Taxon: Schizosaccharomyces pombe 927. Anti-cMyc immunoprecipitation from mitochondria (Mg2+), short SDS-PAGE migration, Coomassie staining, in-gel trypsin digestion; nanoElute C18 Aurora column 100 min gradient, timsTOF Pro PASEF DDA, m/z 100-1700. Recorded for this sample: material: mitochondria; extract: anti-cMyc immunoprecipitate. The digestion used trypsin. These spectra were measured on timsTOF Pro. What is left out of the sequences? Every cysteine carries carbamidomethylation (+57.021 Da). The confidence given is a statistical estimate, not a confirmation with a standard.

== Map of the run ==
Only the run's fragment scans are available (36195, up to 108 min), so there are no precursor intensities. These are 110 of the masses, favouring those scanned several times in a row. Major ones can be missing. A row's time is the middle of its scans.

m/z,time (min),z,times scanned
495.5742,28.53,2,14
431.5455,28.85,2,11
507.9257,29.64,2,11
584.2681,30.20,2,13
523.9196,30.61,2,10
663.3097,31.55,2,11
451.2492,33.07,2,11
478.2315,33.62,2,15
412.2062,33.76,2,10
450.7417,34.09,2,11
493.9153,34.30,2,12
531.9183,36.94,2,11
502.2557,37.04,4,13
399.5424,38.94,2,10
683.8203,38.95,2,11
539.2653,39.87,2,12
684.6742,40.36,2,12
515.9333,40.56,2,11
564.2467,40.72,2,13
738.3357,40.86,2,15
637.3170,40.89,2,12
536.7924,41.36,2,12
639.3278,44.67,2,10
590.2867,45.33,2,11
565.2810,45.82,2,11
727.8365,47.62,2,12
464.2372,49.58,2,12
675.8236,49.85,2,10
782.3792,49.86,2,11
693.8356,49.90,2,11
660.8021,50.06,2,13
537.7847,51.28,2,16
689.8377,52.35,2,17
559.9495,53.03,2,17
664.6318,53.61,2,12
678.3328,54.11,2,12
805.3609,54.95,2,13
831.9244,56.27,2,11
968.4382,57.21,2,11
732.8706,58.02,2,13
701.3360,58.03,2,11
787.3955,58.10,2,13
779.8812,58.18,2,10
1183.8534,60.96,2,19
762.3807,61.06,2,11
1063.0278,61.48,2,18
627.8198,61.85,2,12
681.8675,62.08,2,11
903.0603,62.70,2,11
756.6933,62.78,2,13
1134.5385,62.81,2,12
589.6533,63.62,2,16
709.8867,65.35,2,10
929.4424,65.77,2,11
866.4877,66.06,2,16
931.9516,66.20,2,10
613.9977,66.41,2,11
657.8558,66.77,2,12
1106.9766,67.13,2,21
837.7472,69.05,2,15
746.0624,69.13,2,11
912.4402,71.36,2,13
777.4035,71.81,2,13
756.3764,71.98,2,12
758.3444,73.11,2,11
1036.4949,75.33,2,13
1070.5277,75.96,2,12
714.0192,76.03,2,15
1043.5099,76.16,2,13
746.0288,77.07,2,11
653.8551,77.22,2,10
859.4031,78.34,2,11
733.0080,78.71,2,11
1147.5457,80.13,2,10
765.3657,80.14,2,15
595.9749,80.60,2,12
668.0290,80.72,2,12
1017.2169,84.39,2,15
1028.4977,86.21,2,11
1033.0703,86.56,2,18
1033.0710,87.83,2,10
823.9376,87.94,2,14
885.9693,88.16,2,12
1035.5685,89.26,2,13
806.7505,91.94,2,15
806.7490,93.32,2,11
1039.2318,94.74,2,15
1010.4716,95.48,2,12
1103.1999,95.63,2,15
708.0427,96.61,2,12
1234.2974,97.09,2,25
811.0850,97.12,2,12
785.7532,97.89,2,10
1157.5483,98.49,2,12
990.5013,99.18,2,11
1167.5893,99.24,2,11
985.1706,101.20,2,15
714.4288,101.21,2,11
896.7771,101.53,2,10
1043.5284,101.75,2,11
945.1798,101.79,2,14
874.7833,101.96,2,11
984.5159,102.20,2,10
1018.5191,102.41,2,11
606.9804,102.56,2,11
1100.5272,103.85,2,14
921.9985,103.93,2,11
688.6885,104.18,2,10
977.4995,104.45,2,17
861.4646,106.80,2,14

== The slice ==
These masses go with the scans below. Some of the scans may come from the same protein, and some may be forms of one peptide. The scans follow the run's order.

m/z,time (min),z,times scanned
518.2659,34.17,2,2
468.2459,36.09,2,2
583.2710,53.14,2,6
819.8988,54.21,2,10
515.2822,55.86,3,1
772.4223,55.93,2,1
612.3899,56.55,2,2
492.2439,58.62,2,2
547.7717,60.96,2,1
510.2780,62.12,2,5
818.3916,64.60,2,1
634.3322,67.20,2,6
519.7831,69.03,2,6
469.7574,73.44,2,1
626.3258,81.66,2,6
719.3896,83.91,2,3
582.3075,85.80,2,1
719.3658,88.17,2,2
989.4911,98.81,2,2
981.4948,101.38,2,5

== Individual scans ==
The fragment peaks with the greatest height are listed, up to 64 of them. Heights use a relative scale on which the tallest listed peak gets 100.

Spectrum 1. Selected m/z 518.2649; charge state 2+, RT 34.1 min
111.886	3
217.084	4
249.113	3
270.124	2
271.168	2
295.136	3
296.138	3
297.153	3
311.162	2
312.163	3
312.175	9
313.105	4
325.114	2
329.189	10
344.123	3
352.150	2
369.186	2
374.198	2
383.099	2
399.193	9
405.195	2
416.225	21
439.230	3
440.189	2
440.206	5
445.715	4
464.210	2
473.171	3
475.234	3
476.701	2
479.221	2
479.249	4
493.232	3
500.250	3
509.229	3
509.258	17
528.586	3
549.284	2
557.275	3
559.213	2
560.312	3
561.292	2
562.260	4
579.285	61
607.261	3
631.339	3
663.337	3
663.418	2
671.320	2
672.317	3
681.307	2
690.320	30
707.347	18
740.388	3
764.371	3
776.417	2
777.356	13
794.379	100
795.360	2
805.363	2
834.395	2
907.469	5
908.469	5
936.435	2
Rank 1: QISQYSGPR
Confidence: 0.99
Protein: Putative protein disulfide-isomerase C1F5.02 (SPAC1F5.02, Q10057)
Explained peaks: 329.189 [y3] | 416.225 [y4] | 579.285 [y5] | 794.379 [y7] | 907.469 [y8] | 707.347 [b6] | 764.371 [b7] | 312.163 [y3-NH3] | 399.193 [y4-NH3] | 562.260 [y5-NH3] | 777.356 [y7-NH3] | 445.715 [y8-NH3^2] | 439.230 [b4-H2O] | 440.206 [b4-NH3] | 690.320 [b6-NH3] | 509.258 [parent-H2O^2] | 908.469 [y8 13C]

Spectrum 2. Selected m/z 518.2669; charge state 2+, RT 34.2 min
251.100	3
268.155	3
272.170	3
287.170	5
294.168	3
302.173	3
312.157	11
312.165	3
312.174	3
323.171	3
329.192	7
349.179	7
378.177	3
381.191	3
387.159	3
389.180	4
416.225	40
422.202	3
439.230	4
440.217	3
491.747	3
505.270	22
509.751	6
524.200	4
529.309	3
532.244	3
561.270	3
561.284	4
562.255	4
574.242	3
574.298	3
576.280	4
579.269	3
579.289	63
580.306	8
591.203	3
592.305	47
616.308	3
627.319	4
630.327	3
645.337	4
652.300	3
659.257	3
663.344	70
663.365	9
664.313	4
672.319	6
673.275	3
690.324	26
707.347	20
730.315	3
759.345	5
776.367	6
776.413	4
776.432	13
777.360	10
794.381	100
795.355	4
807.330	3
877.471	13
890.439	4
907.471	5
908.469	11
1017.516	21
The same precursor as scan 1 and at about the same time. The peaks in common include that scan's b6, y3, y4, y5, y7 and y8.
Rank 1: QISQYSGPR
Confidence: 0.99
Protein: Putative protein disulfide-isomerase C1F5.02 (SPAC1F5.02, Q10057)
Explained peaks: 272.170 [y2] | 329.192 [y3] | 416.225 [y4] | 579.289 [y5] | 794.381 [y7] | 907.471 [y8] | 707.347 [b6] | 312.165 [y3-NH3] | 561.284 [y5-H2O] | 562.255 [y5-NH3] | 690.324 [y6-NH3] | 776.367 [y7-H2O] | 777.360 [y7-NH3] | 389.180 [y7-NH3^2] | 890.439 [y8-NH3] | 312.157 [b3-NH3] | 439.230 [b4-H2O] | 440.217 [b4-NH3] | 509.751 [parent-NH3^2] | 251.100 [internal YS]
Likely interfering peptide: ASTLASGVSSR, charge 2, m/z 518.28; its peaks: 505.270 [y5] | 592.305 [y6] | 663.344 [y7] | 776.432 [y8] | 877.471 [y9]

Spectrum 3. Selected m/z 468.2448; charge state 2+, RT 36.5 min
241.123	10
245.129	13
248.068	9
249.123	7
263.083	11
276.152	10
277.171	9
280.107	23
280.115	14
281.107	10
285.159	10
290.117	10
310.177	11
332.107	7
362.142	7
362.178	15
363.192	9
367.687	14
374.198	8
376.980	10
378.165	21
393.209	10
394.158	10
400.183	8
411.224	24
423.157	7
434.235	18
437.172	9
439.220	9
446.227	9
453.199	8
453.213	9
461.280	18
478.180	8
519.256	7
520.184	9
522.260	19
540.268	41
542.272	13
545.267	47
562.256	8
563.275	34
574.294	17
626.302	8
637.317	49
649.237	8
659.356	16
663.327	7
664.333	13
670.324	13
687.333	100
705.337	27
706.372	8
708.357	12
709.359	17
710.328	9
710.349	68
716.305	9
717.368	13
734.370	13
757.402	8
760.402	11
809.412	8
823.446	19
Rank 1: NLAPTYEK
Confidence: 0.99
Protein: Putative protein disulfide-isomerase C1F5.02 (SPAC1F5.02, Q10057)
Explained peaks: 439.220 [y3] | 540.268 [y4] | 637.317 [y5] | 708.357 [y6] | 411.224 [y7^2] | 522.260 [y4-H2O]

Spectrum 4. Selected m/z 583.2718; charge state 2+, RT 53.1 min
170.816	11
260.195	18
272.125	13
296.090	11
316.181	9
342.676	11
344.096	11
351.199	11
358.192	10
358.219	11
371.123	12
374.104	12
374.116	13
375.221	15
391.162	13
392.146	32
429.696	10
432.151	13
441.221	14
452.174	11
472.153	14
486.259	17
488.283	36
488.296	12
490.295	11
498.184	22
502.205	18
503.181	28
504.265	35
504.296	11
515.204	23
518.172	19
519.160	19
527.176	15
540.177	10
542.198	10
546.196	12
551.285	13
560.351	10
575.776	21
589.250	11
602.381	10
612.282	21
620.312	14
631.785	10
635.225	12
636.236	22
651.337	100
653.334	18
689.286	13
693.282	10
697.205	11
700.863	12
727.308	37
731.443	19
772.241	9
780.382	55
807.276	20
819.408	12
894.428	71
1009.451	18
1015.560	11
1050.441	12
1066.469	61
Rank 1: VGDNEFEDIK
Confidence: 0.99
Protein: Palmitoyl-protein thioesterase-dolichyl pyrophosphate phosphatase fusion 1 (pdf1, O59747)
Explained peaks: 260.195 [y2] | 375.221 [y3] | 504.265 [y4] | 651.337 [y5] | 780.382 [y6] | 894.428 [y7] | 1009.451 [y8] | 1066.469 [y9] | 272.125 [b3] | 515.204 [b5] | 358.192 [y3-NH3] | 486.259 [y4-H2O] | 498.184 [b5-NH3] | 391.162 [internal NEF] | 392.146 [internal FED]

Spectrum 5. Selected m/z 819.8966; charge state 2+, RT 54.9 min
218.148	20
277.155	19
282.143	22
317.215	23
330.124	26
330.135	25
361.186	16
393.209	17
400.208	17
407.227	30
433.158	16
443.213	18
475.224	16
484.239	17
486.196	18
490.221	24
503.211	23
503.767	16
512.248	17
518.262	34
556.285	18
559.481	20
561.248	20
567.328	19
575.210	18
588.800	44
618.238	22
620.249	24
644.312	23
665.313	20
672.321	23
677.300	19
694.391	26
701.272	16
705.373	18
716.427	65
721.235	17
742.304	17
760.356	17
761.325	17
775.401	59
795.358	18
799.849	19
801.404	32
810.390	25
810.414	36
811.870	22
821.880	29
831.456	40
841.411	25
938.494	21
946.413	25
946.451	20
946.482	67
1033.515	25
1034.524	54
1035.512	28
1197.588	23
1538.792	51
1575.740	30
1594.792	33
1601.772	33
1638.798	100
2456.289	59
Rank 1: LAEEYSDDSNVVVAK
Confidence: 0.99
Protein: Putative protein disulfide-isomerase C1F5.02 (SPAC1F5.02, Q10057)
Explained peaks: 218.148 [y2] | 317.215 [y3] | 716.427 [y7] | 831.456 [y8] | 946.482 [y9] | 1033.515 [y10] | 443.213 [b4] | 407.227 [y8-H2O^2]

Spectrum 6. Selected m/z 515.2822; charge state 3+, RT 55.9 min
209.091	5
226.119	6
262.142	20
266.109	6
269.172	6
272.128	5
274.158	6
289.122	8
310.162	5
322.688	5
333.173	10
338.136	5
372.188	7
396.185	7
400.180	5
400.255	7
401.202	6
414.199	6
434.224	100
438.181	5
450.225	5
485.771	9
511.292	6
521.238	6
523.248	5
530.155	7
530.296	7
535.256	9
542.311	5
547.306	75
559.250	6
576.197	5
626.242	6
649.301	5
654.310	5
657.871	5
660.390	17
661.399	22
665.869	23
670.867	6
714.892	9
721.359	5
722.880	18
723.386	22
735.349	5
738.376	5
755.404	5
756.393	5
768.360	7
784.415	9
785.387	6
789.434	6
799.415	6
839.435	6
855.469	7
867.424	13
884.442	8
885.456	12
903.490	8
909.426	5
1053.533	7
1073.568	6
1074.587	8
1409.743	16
Rank 1: VNKEGLNELITADK
Confidence: 0.99
Protein: Putative protein disulfide-isomerase C1F5.02 (SPAC1F5.02, Q10057)
Explained peaks: 262.142 [y2] | 333.173 [y3] | 434.224 [y4] | 547.306 [y5] | 274.158 [y5^2] | 660.390 [y6] | 789.434 [y7] | 903.490 [y8] | 1073.568 [y10] | 665.869 [y12^2] | 722.880 [y13^2] | 755.404 [b7] | 884.442 [b8] | 885.456 [y8-H2O] | 738.376 [b7-NH3] | 867.424 [b8-NH3] | 372.188 [internal NKE] | 401.202 [internal ITAD] | 414.199 [internal EGLN] | 723.386 [y13^2 13C]

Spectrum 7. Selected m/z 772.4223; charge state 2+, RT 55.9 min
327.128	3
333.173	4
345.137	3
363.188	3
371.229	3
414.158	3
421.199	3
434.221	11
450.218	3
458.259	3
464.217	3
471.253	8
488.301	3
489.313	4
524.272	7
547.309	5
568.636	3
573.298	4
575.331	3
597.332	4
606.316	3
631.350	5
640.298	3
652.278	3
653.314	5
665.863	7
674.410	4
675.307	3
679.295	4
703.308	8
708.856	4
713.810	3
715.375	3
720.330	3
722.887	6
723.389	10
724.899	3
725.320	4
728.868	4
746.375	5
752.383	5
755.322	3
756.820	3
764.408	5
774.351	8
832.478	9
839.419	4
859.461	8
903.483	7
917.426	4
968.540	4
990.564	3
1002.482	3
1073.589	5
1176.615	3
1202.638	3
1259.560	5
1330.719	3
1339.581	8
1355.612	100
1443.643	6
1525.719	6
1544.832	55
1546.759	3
The same neutral mass as scan 6, at another charge and at about the same time. Recurring here: that scan's y3, y4, y5, y8, y10, y12^2 and y13^2.
Rank 1: VNKEGLNELITADK
Confidence: 0.90
Protein: Putative protein disulfide-isomerase C1F5.02 (SPAC1F5.02, Q10057)
Explained peaks: 333.173 [y3] | 434.221 [y4] | 547.309 [y5] | 903.483 [y8] | 1073.589 [y10] | 1202.638 [y11] | 1330.719 [y12] | 665.863 [y12^2] | 722.887 [y13^2] | 471.253 [b4] | 597.332 [b11-H2O^2]

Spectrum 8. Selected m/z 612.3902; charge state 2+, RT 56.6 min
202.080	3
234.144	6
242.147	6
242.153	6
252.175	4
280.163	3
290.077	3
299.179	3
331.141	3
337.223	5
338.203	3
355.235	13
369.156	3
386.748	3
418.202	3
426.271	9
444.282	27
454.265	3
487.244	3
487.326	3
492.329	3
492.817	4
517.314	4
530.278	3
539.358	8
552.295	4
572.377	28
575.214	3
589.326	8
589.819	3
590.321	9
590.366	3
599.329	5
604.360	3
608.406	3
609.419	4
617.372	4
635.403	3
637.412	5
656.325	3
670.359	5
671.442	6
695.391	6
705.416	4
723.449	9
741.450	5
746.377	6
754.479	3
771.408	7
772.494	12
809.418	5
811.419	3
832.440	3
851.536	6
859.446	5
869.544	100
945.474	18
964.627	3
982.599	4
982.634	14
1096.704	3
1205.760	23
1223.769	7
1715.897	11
Rank 1: QLLPTVKPISK
Confidence: 0.99
Protein: Putative protein disulfide-isomerase C1F5.02 (SPAC1F5.02, Q10057)
Explained peaks: 234.144 [y2] | 444.282 [y4] | 572.377 [y5] | 671.442 [y6] | 772.494 [y7] | 386.748 [y7^2] | 869.544 [y8] | 982.634 [y9] | 242.153 [b2] | 355.235 [b3] | 426.271 [y4-H2O] | 754.479 [y7-H2O] | 851.536 [y8-H2O] | 964.627 [y9-H2O] | 539.358 [y10-H2O^2] | 337.223 [b3-H2O] | 338.203 [b3-NH3] | 1223.769 [parent]

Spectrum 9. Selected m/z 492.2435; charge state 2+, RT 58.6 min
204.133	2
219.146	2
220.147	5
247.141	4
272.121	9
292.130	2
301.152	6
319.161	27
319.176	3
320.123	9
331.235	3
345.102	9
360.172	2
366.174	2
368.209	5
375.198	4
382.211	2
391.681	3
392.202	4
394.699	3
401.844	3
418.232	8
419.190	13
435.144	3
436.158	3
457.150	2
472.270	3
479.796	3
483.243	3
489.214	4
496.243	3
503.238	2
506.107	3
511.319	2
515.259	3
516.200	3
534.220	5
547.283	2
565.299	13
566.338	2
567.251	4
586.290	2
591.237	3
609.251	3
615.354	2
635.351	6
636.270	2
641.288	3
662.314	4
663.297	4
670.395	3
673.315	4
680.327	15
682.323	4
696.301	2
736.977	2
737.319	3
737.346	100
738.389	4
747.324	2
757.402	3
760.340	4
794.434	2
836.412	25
Rank 1: FVGDFVDGK
Confidence: 0.99
Protein: Putative protein disulfide-isomerase C1F5.02 (SPAC1F5.02, Q10057)
Explained peaks: 204.133 [y2] | 319.161 [y3] | 418.232 [y4] | 565.299 [y5] | 680.327 [y6] | 737.346 [y7] | 836.412 [y8] | 247.141 [b2] | 419.190 [b4] | 301.152 [y3-H2O] | 547.283 [y5-H2O] | 662.314 [y6-H2O] | 663.297 [y6-NH3] | 360.172 [y7-H2O^2] | 219.146 [a2] | 483.243 [parent-H2O^2] | 320.123 [internal GDF]

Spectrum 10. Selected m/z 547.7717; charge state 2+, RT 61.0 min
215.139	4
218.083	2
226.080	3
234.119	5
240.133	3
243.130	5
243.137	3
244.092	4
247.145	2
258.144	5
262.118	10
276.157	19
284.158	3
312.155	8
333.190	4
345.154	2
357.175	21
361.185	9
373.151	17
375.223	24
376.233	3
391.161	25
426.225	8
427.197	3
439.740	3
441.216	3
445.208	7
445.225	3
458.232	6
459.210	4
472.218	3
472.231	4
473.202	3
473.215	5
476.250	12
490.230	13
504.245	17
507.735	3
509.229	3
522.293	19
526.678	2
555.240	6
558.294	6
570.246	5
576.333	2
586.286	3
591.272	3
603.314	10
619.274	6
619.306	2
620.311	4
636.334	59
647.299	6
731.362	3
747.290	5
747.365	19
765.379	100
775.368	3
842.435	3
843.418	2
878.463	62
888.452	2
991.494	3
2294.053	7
Rank 1: DTLENFVEK
Confidence: 0.99
Protein: Putative protein disulfide-isomerase C1F5.02 (SPAC1F5.02, Q10057)
Explained peaks: 276.157 [y2] | 375.223 [y3] | 522.293 [y4] | 636.334 [y5] | 765.379 [y6] | 878.463 [y7] | 439.740 [y7^2] | 459.210 [b4] | 258.144 [y2-H2O] | 619.306 [y5-NH3] | 747.365 [y6-H2O] | 312.155 [b3-H2O] | 555.240 [b5-H2O] | 215.139 [internal TL] | 226.080 [internal EN-H2O] | 244.092 [internal EN] | 247.145 [internal FV] | 262.118 [internal NF] | 357.175 [internal LEN] | 361.185 [internal NFV] | 373.151 [internal ENF-H2O] | 391.161 [internal ENF] | 490.230 [internal ENFV] | 504.245 [internal LENF]

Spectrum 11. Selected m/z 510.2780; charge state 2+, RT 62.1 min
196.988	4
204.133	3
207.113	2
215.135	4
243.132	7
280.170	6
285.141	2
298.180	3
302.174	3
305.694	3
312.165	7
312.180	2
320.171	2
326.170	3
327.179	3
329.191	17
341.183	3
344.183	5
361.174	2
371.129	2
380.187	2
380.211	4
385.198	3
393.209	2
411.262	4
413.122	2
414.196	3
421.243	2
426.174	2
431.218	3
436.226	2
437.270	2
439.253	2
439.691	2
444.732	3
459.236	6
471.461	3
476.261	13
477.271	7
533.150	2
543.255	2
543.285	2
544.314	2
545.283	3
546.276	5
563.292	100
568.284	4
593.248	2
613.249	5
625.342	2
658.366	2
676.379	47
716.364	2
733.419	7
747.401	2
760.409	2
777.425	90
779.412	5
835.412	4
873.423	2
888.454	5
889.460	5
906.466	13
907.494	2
Rank 1: LETISFPGR
Confidence: 0.99
Protein: Palmitoyl-protein thioesterase-dolichyl pyrophosphate phosphatase fusion 1 (pdf1, O59747)
Explained peaks: 329.191 [y3] | 476.261 [y4] | 563.292 [y5] | 676.379 [y6] | 777.425 [y7] | 906.466 [y8] | 243.132 [b2] | 344.183 [b3] | 312.165 [y3-NH3] | 459.236 [y4-NH3] | 545.283 [y5-H2O] | 658.366 [y6-H2O] | 760.409 [y7-NH3] | 380.211 [y7-H2O^2] | 888.454 [y8-H2O] | 444.732 [y8-H2O^2] | 326.170 [b3-H2O] | 439.253 [b4-H2O] | 215.135 [a2] | 889.460 [y8-H2O 13C]

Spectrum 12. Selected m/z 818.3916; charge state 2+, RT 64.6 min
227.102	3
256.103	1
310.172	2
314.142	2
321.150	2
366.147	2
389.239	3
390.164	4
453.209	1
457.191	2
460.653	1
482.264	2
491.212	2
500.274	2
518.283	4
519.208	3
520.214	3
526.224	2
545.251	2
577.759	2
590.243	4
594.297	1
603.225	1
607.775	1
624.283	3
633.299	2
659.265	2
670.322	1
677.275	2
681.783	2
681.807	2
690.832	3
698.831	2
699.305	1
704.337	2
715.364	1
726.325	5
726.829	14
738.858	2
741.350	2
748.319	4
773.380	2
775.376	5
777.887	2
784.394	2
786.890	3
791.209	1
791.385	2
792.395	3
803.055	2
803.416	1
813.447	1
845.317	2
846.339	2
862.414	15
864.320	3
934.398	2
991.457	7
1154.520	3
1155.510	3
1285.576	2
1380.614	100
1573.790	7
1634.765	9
Rank 1: ALAPEYESAADELEK
Confidence: 0.99
Protein: Putative protein disulfide-isomerase C1F5.02 (SPAC1F5.02, Q10057)
Explained peaks: 389.239 [y3] | 518.283 [y4] | 633.299 [y5] | 704.337 [y6] | 775.376 [y7] | 862.414 [y8] | 991.457 [y9] | 1154.520 [y10] | 577.759 [y10^2] | 1380.614 [y12] | 726.325 [y13^2] | 482.264 [b5] | 500.274 [y4-H2O] | 681.807 [y12-H2O^2] | 227.102 [internal PE] | 390.164 [internal PEY] | 519.208 [internal PEYE] | 677.275 [internal PEYESA]

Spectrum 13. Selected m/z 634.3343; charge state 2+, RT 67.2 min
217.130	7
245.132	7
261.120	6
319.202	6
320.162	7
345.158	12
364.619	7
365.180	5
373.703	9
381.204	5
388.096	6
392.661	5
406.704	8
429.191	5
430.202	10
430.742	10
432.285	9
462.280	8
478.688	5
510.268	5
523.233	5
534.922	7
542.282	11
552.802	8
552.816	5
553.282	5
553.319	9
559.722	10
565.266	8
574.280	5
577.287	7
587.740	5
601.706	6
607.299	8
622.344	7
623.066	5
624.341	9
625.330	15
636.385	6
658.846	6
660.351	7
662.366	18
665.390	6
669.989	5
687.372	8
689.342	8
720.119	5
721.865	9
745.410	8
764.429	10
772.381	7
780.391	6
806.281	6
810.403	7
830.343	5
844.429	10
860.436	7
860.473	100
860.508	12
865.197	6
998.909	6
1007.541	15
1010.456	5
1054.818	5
Rank 1: YPFPTTELTAK
Confidence: 0.99
Protein: Putative protein disulfide-isomerase C1F5.02 (SPAC1F5.02, Q10057)
Explained peaks: 319.202 [y3] | 432.285 [y4] | 662.366 [y6] | 860.473 [y8] | 430.742 [y8^2] | 1007.541 [y9] | 552.802 [y10^2] | 261.120 [b2] | 745.410 [y7-H2O] | 373.703 [y7-NH3^2] | 689.342 [b6-H2O] | 625.330 [parent-H2O^2] | 542.282 [internal PTTEL]

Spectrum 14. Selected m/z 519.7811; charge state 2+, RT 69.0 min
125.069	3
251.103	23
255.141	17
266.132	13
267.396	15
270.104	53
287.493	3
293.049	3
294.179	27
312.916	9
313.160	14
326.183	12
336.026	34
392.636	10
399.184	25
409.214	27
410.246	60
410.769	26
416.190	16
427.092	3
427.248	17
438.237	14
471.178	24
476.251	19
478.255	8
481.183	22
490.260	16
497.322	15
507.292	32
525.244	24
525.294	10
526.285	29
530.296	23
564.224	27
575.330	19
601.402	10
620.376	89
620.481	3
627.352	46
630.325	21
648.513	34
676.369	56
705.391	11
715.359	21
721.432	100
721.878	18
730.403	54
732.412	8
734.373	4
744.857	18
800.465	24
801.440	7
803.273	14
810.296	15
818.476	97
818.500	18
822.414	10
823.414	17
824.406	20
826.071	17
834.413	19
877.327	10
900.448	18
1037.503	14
Rank 1: GYPTLNVFK
Confidence: 0.99
Protein: Putative protein disulfide-isomerase C1F5.02 (SPAC1F5.02, Q10057)
Explained peaks: 294.179 [y2] | 507.292 [y4] | 620.376 [y5] | 818.476 [y7] | 490.260 [y4-NH3] | 800.465 [y7-H2O]

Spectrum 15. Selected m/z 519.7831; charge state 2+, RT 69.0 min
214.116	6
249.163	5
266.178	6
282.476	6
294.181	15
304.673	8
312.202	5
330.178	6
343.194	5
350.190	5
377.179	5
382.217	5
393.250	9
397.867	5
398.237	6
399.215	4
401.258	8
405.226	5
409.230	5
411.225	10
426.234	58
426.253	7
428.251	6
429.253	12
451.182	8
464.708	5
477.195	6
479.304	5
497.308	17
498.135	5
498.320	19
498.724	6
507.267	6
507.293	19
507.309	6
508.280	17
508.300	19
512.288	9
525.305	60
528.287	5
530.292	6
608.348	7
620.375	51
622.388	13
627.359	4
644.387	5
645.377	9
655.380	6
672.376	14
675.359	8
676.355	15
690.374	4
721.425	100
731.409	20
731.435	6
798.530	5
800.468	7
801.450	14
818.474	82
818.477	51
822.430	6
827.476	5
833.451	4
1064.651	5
The same precursor as scan 14 and at about the same time. The peaks in common include that scan's y2, y4, y5 and y7.
Rank 1: GYPTLNVFK
Confidence: 0.99
Protein: Putative protein disulfide-isomerase C1F5.02 (SPAC1F5.02, Q10057)
Explained peaks: 294.181 [y2] | 393.250 [y3] | 507.293 [y4] | 620.375 [y5] | 721.425 [y6] | 818.477 [y7] | 800.468 [y7-H2O] | 801.450 [y7-NH3] | 426.234 [internal PTLN] | 428.251 [internal TLNV] | 525.305 [internal PTLNV] | 672.376 [internal PTLNVF]

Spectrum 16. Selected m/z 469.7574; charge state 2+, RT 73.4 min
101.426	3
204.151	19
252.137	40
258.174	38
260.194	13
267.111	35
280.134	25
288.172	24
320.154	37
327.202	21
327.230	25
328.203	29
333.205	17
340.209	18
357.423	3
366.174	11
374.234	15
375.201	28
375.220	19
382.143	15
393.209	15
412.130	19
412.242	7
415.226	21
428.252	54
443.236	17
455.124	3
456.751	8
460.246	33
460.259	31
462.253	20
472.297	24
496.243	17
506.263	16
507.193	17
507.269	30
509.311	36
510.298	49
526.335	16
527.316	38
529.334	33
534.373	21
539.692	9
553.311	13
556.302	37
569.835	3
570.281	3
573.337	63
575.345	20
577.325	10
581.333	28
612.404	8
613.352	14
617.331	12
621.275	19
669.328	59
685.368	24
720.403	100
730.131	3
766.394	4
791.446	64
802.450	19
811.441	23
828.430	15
Rank 1: FAFLDAVR
Confidence: 0.95
Protein: Putative protein disulfide-isomerase C1F5.02 (SPAC1F5.02, Q10057)
Explained peaks: 460.246 [y4] | 573.337 [y5] | 720.403 [y6] | 791.446 [y7] | 366.174 [b3] | 328.203 [y3-NH3] | 556.302 [y5-NH3]

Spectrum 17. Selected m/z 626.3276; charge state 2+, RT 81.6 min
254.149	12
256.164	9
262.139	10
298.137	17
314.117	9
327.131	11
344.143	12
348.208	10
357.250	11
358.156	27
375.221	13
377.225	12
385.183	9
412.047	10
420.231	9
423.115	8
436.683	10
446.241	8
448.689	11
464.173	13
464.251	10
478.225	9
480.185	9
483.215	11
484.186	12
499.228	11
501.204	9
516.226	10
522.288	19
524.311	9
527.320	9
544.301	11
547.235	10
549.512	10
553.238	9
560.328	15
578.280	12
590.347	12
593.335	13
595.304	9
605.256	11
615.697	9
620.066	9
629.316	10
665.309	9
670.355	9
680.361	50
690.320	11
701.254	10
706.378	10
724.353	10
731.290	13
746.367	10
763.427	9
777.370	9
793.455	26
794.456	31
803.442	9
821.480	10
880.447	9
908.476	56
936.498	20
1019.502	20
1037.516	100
Rank 1: TLEDLSAFIDK
Confidence: 0.99
Protein: Putative protein disulfide-isomerase C1F5.02 (SPAC1F5.02, Q10057)
Explained peaks: 262.139 [y2] | 375.221 [y3] | 522.288 [y4] | 593.335 [y5] | 680.361 [y6] | 793.455 [y7] | 908.476 [y8] | 1037.516 [y9] | 1019.502 [y9-H2O]

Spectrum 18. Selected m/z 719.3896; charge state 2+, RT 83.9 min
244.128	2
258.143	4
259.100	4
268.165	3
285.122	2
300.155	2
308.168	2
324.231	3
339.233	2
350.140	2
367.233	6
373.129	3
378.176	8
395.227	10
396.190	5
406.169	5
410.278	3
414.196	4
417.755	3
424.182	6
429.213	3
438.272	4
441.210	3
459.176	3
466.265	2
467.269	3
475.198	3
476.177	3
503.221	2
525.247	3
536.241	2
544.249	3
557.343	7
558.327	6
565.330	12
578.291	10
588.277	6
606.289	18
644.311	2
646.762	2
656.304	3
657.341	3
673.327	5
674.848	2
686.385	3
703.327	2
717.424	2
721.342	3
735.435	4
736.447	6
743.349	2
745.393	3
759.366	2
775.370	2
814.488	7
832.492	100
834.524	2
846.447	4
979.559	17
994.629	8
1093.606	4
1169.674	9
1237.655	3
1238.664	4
Rank 1: SLGSNFPGIVAFTK
Confidence: 0.99
Protein: Putative protein disulfide-isomerase C1F5.02 (SPAC1F5.02, Q10057)
Explained peaks: 395.227 [y3] | 466.265 [y4] | 565.330 [y5] | 735.435 [y7] | 832.492 [y8] | 979.559 [y9] | 1093.606 [y10] | 1237.655 [y12] | 258.143 [b3] | 606.289 [b6] | 703.327 [b7] | 717.424 [y7-H2O] | 814.488 [y8-H2O] | 441.210 [b5-H2O] | 588.277 [b6-H2O] | 743.349 [b8-NH3] | 578.291 [a6] | 268.165 [internal PGI] | 367.233 [internal PGIV] | 406.169 [internal GSNF] | 438.272 [internal PGIVA] | 1238.664 [y12 13C]

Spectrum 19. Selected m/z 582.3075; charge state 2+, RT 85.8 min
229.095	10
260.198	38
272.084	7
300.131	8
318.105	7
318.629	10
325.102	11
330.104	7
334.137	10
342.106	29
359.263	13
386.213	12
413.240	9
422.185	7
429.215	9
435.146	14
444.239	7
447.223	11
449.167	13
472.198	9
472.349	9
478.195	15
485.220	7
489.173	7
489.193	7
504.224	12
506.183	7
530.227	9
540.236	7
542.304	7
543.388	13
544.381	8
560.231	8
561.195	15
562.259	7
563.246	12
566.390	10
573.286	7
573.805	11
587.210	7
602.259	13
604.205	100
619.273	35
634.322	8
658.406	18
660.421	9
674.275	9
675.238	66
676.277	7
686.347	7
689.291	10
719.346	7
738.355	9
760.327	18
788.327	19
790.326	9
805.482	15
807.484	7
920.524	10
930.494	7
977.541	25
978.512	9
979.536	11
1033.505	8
Rank 1: WGDFDALVLK
Confidence: 0.99
Protein: Palmitoyl-protein thioesterase-dolichyl pyrophosphate phosphatase fusion 1 (pdf1, O59747)
Explained peaks: 260.198 [y2] | 359.263 [y3] | 472.349 [y4] | 543.388 [y5] | 658.406 [y6] | 805.482 [y7] | 920.524 [y8] | 977.541 [y9] | 573.805 [parent-NH3^2]

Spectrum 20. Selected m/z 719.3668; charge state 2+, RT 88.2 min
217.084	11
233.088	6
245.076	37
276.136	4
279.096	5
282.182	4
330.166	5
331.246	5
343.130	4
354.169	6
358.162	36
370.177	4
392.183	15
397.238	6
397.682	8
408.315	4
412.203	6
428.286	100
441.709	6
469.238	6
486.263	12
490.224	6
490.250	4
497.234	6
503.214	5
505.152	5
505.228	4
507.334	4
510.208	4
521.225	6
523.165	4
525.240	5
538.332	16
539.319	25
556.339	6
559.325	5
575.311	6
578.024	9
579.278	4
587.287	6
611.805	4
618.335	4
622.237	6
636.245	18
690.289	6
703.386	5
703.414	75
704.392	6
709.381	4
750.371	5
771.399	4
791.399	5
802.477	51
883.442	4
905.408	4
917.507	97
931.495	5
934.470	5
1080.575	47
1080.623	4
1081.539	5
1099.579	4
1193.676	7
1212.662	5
Rank 1: DELYDVFQPLAK
Confidence: 0.99
Protein: Putative protein disulfide-isomerase C1F5.02 (SPAC1F5.02, Q10057)
Explained peaks: 428.286 [y4] | 556.339 [y5] | 703.414 [y6] | 802.477 [y7] | 917.507 [y8] | 1080.575 [y9] | 1193.676 [y10] | 245.076 [b2] | 358.162 [b3] | 521.225 [b4] | 636.245 [b5] | 539.319 [y5-NH3] | 503.214 [b4-H2O] | 217.084 [a2] | 330.166 [a3] | 276.136 [internal FQ] | 279.096 [internal YD] | 282.182 [internal PLA] | 392.183 [internal LYD]

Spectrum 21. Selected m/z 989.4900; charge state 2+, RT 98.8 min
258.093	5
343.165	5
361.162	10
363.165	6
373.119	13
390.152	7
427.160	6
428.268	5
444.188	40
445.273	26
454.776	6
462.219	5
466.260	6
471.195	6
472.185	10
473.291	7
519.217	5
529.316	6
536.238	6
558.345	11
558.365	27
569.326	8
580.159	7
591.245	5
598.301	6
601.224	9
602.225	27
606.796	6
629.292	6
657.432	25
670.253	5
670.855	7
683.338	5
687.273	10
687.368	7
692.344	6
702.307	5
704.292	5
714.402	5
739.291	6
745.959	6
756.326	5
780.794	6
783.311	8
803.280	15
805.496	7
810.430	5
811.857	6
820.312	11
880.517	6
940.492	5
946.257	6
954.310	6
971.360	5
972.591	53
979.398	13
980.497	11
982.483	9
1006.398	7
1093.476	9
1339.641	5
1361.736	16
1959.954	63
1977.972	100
Rank 1: QM[+15.9949]NVESDWPAFVIANLK
Confidence: 0.90
Protein: Putative protein disulfide-isomerase C1F5.02 (SPAC1F5.02, Q10057)
Explained peaks: 445.273 [y4] | 558.365 [y5] | 657.432 [y6] | 972.591 [y9] | 820.312 [b7] | 1006.398 [b8] | 258.093 [b2-H2O] | 373.119 [b3-NH3] | 472.185 [b4-NH3] | 601.224 [b5-NH3] | 687.273 [b6-H2O] | 803.280 [b7-NH3] | 980.497 [parent-H2O^2] | 1977.972 [parent] | 343.165 [internal NVE]

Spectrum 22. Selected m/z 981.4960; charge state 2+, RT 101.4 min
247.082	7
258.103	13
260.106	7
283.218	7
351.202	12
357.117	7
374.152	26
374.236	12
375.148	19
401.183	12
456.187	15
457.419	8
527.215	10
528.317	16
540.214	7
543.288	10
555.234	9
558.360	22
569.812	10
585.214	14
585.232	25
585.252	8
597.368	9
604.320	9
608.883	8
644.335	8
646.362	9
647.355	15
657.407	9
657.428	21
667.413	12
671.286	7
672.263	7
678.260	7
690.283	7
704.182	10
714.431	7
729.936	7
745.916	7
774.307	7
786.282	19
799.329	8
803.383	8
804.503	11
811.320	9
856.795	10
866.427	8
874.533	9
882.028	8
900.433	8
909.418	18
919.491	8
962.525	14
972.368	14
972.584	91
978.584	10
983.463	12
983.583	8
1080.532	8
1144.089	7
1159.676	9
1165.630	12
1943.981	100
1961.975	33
Relative to scan 21, the neutral mass is about 15.99 Da lighter. Recurring here: that scan's y5, y6 and y9.
Rank 1: QMNVESDWPAFVIANLK
Confidence: 0.90
Protein: Putative protein disulfide-isomerase C1F5.02 (SPAC1F5.02, Q10057)
Explained peaks: 374.236 [y3] | 558.360 [y5] | 657.428 [y6] | 804.503 [y7] | 972.584 [y9] | 260.106 [b2] | 374.152 [b3] | 357.117 [b3-NH3] | 456.187 [b4-NH3] | 585.232 [b5-NH3] | 671.286 [b6-H2O] | 672.263 [b6-NH3] | 1961.975 [parent] | 528.317 [internal PAFVI]

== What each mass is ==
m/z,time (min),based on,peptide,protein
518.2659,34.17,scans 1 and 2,QISQYSGPR,SPAC1F5.02
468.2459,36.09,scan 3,NLAPTYEK,SPAC1F5.02
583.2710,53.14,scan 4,VGDNEFEDIK,pdf1
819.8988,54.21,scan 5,LAEEYSDDSNVVVAK,SPAC1F5.02
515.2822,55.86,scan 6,VNKEGLNELITADK,SPAC1F5.02
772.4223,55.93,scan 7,VNKEGLNELITADK,SPAC1F5.02
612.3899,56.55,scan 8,QLLPTVKPISK,SPAC1F5.02
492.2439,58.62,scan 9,FVGDFVDGK,SPAC1F5.02
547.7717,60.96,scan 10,DTLENFVEK,SPAC1F5.02
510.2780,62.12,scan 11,LETISFPGR,pdf1
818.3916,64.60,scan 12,ALAPEYESAADELEK,SPAC1F5.02
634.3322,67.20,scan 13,YPFPTTELTAK,SPAC1F5.02
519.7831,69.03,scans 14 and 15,GYPTLNVFK,SPAC1F5.02
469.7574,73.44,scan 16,FAFLDAVR,SPAC1F5.02
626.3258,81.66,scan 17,TLEDLSAFIDK,SPAC1F5.02
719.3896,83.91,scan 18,SLGSNFPGIVAFTK,SPAC1F5.02
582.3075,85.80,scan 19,WGDFDALVLK,pdf1
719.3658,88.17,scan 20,DELYDVFQPLAK,SPAC1F5.02
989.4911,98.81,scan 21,QM[+15.9949]NVESDWPAFVIANLK,SPAC1F5.02
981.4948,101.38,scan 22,QMNVESDWPAFVIANLK,SPAC1F5.02

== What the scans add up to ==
- Scans 1, 2, 3, 5, 6, 7, 8, 9, 10, 12, 13, 14, 15, 16, 17, 18, 20, 21 and 22: 15 peptides of Putative protein disulfide-isomerase C1F5.02 (SPAC1F5.02, Q10057). These scans cover residues 27-40, 56-70, 94-102, 106-114, 126-145, 188-201, 263-274, 282-289, 296-312, 317-327, 332-340, 390-412 and 449-459 of its 492 residues.
- Scans 4, 11 and 19: 3 peptides of Palmitoyl-protein thioesterase-dolichyl pyrophosphate phosphatase fusion 1 (pdf1, O59747). These scans cover residues 82-91, 289-297 and 303-312 of its 622 residues.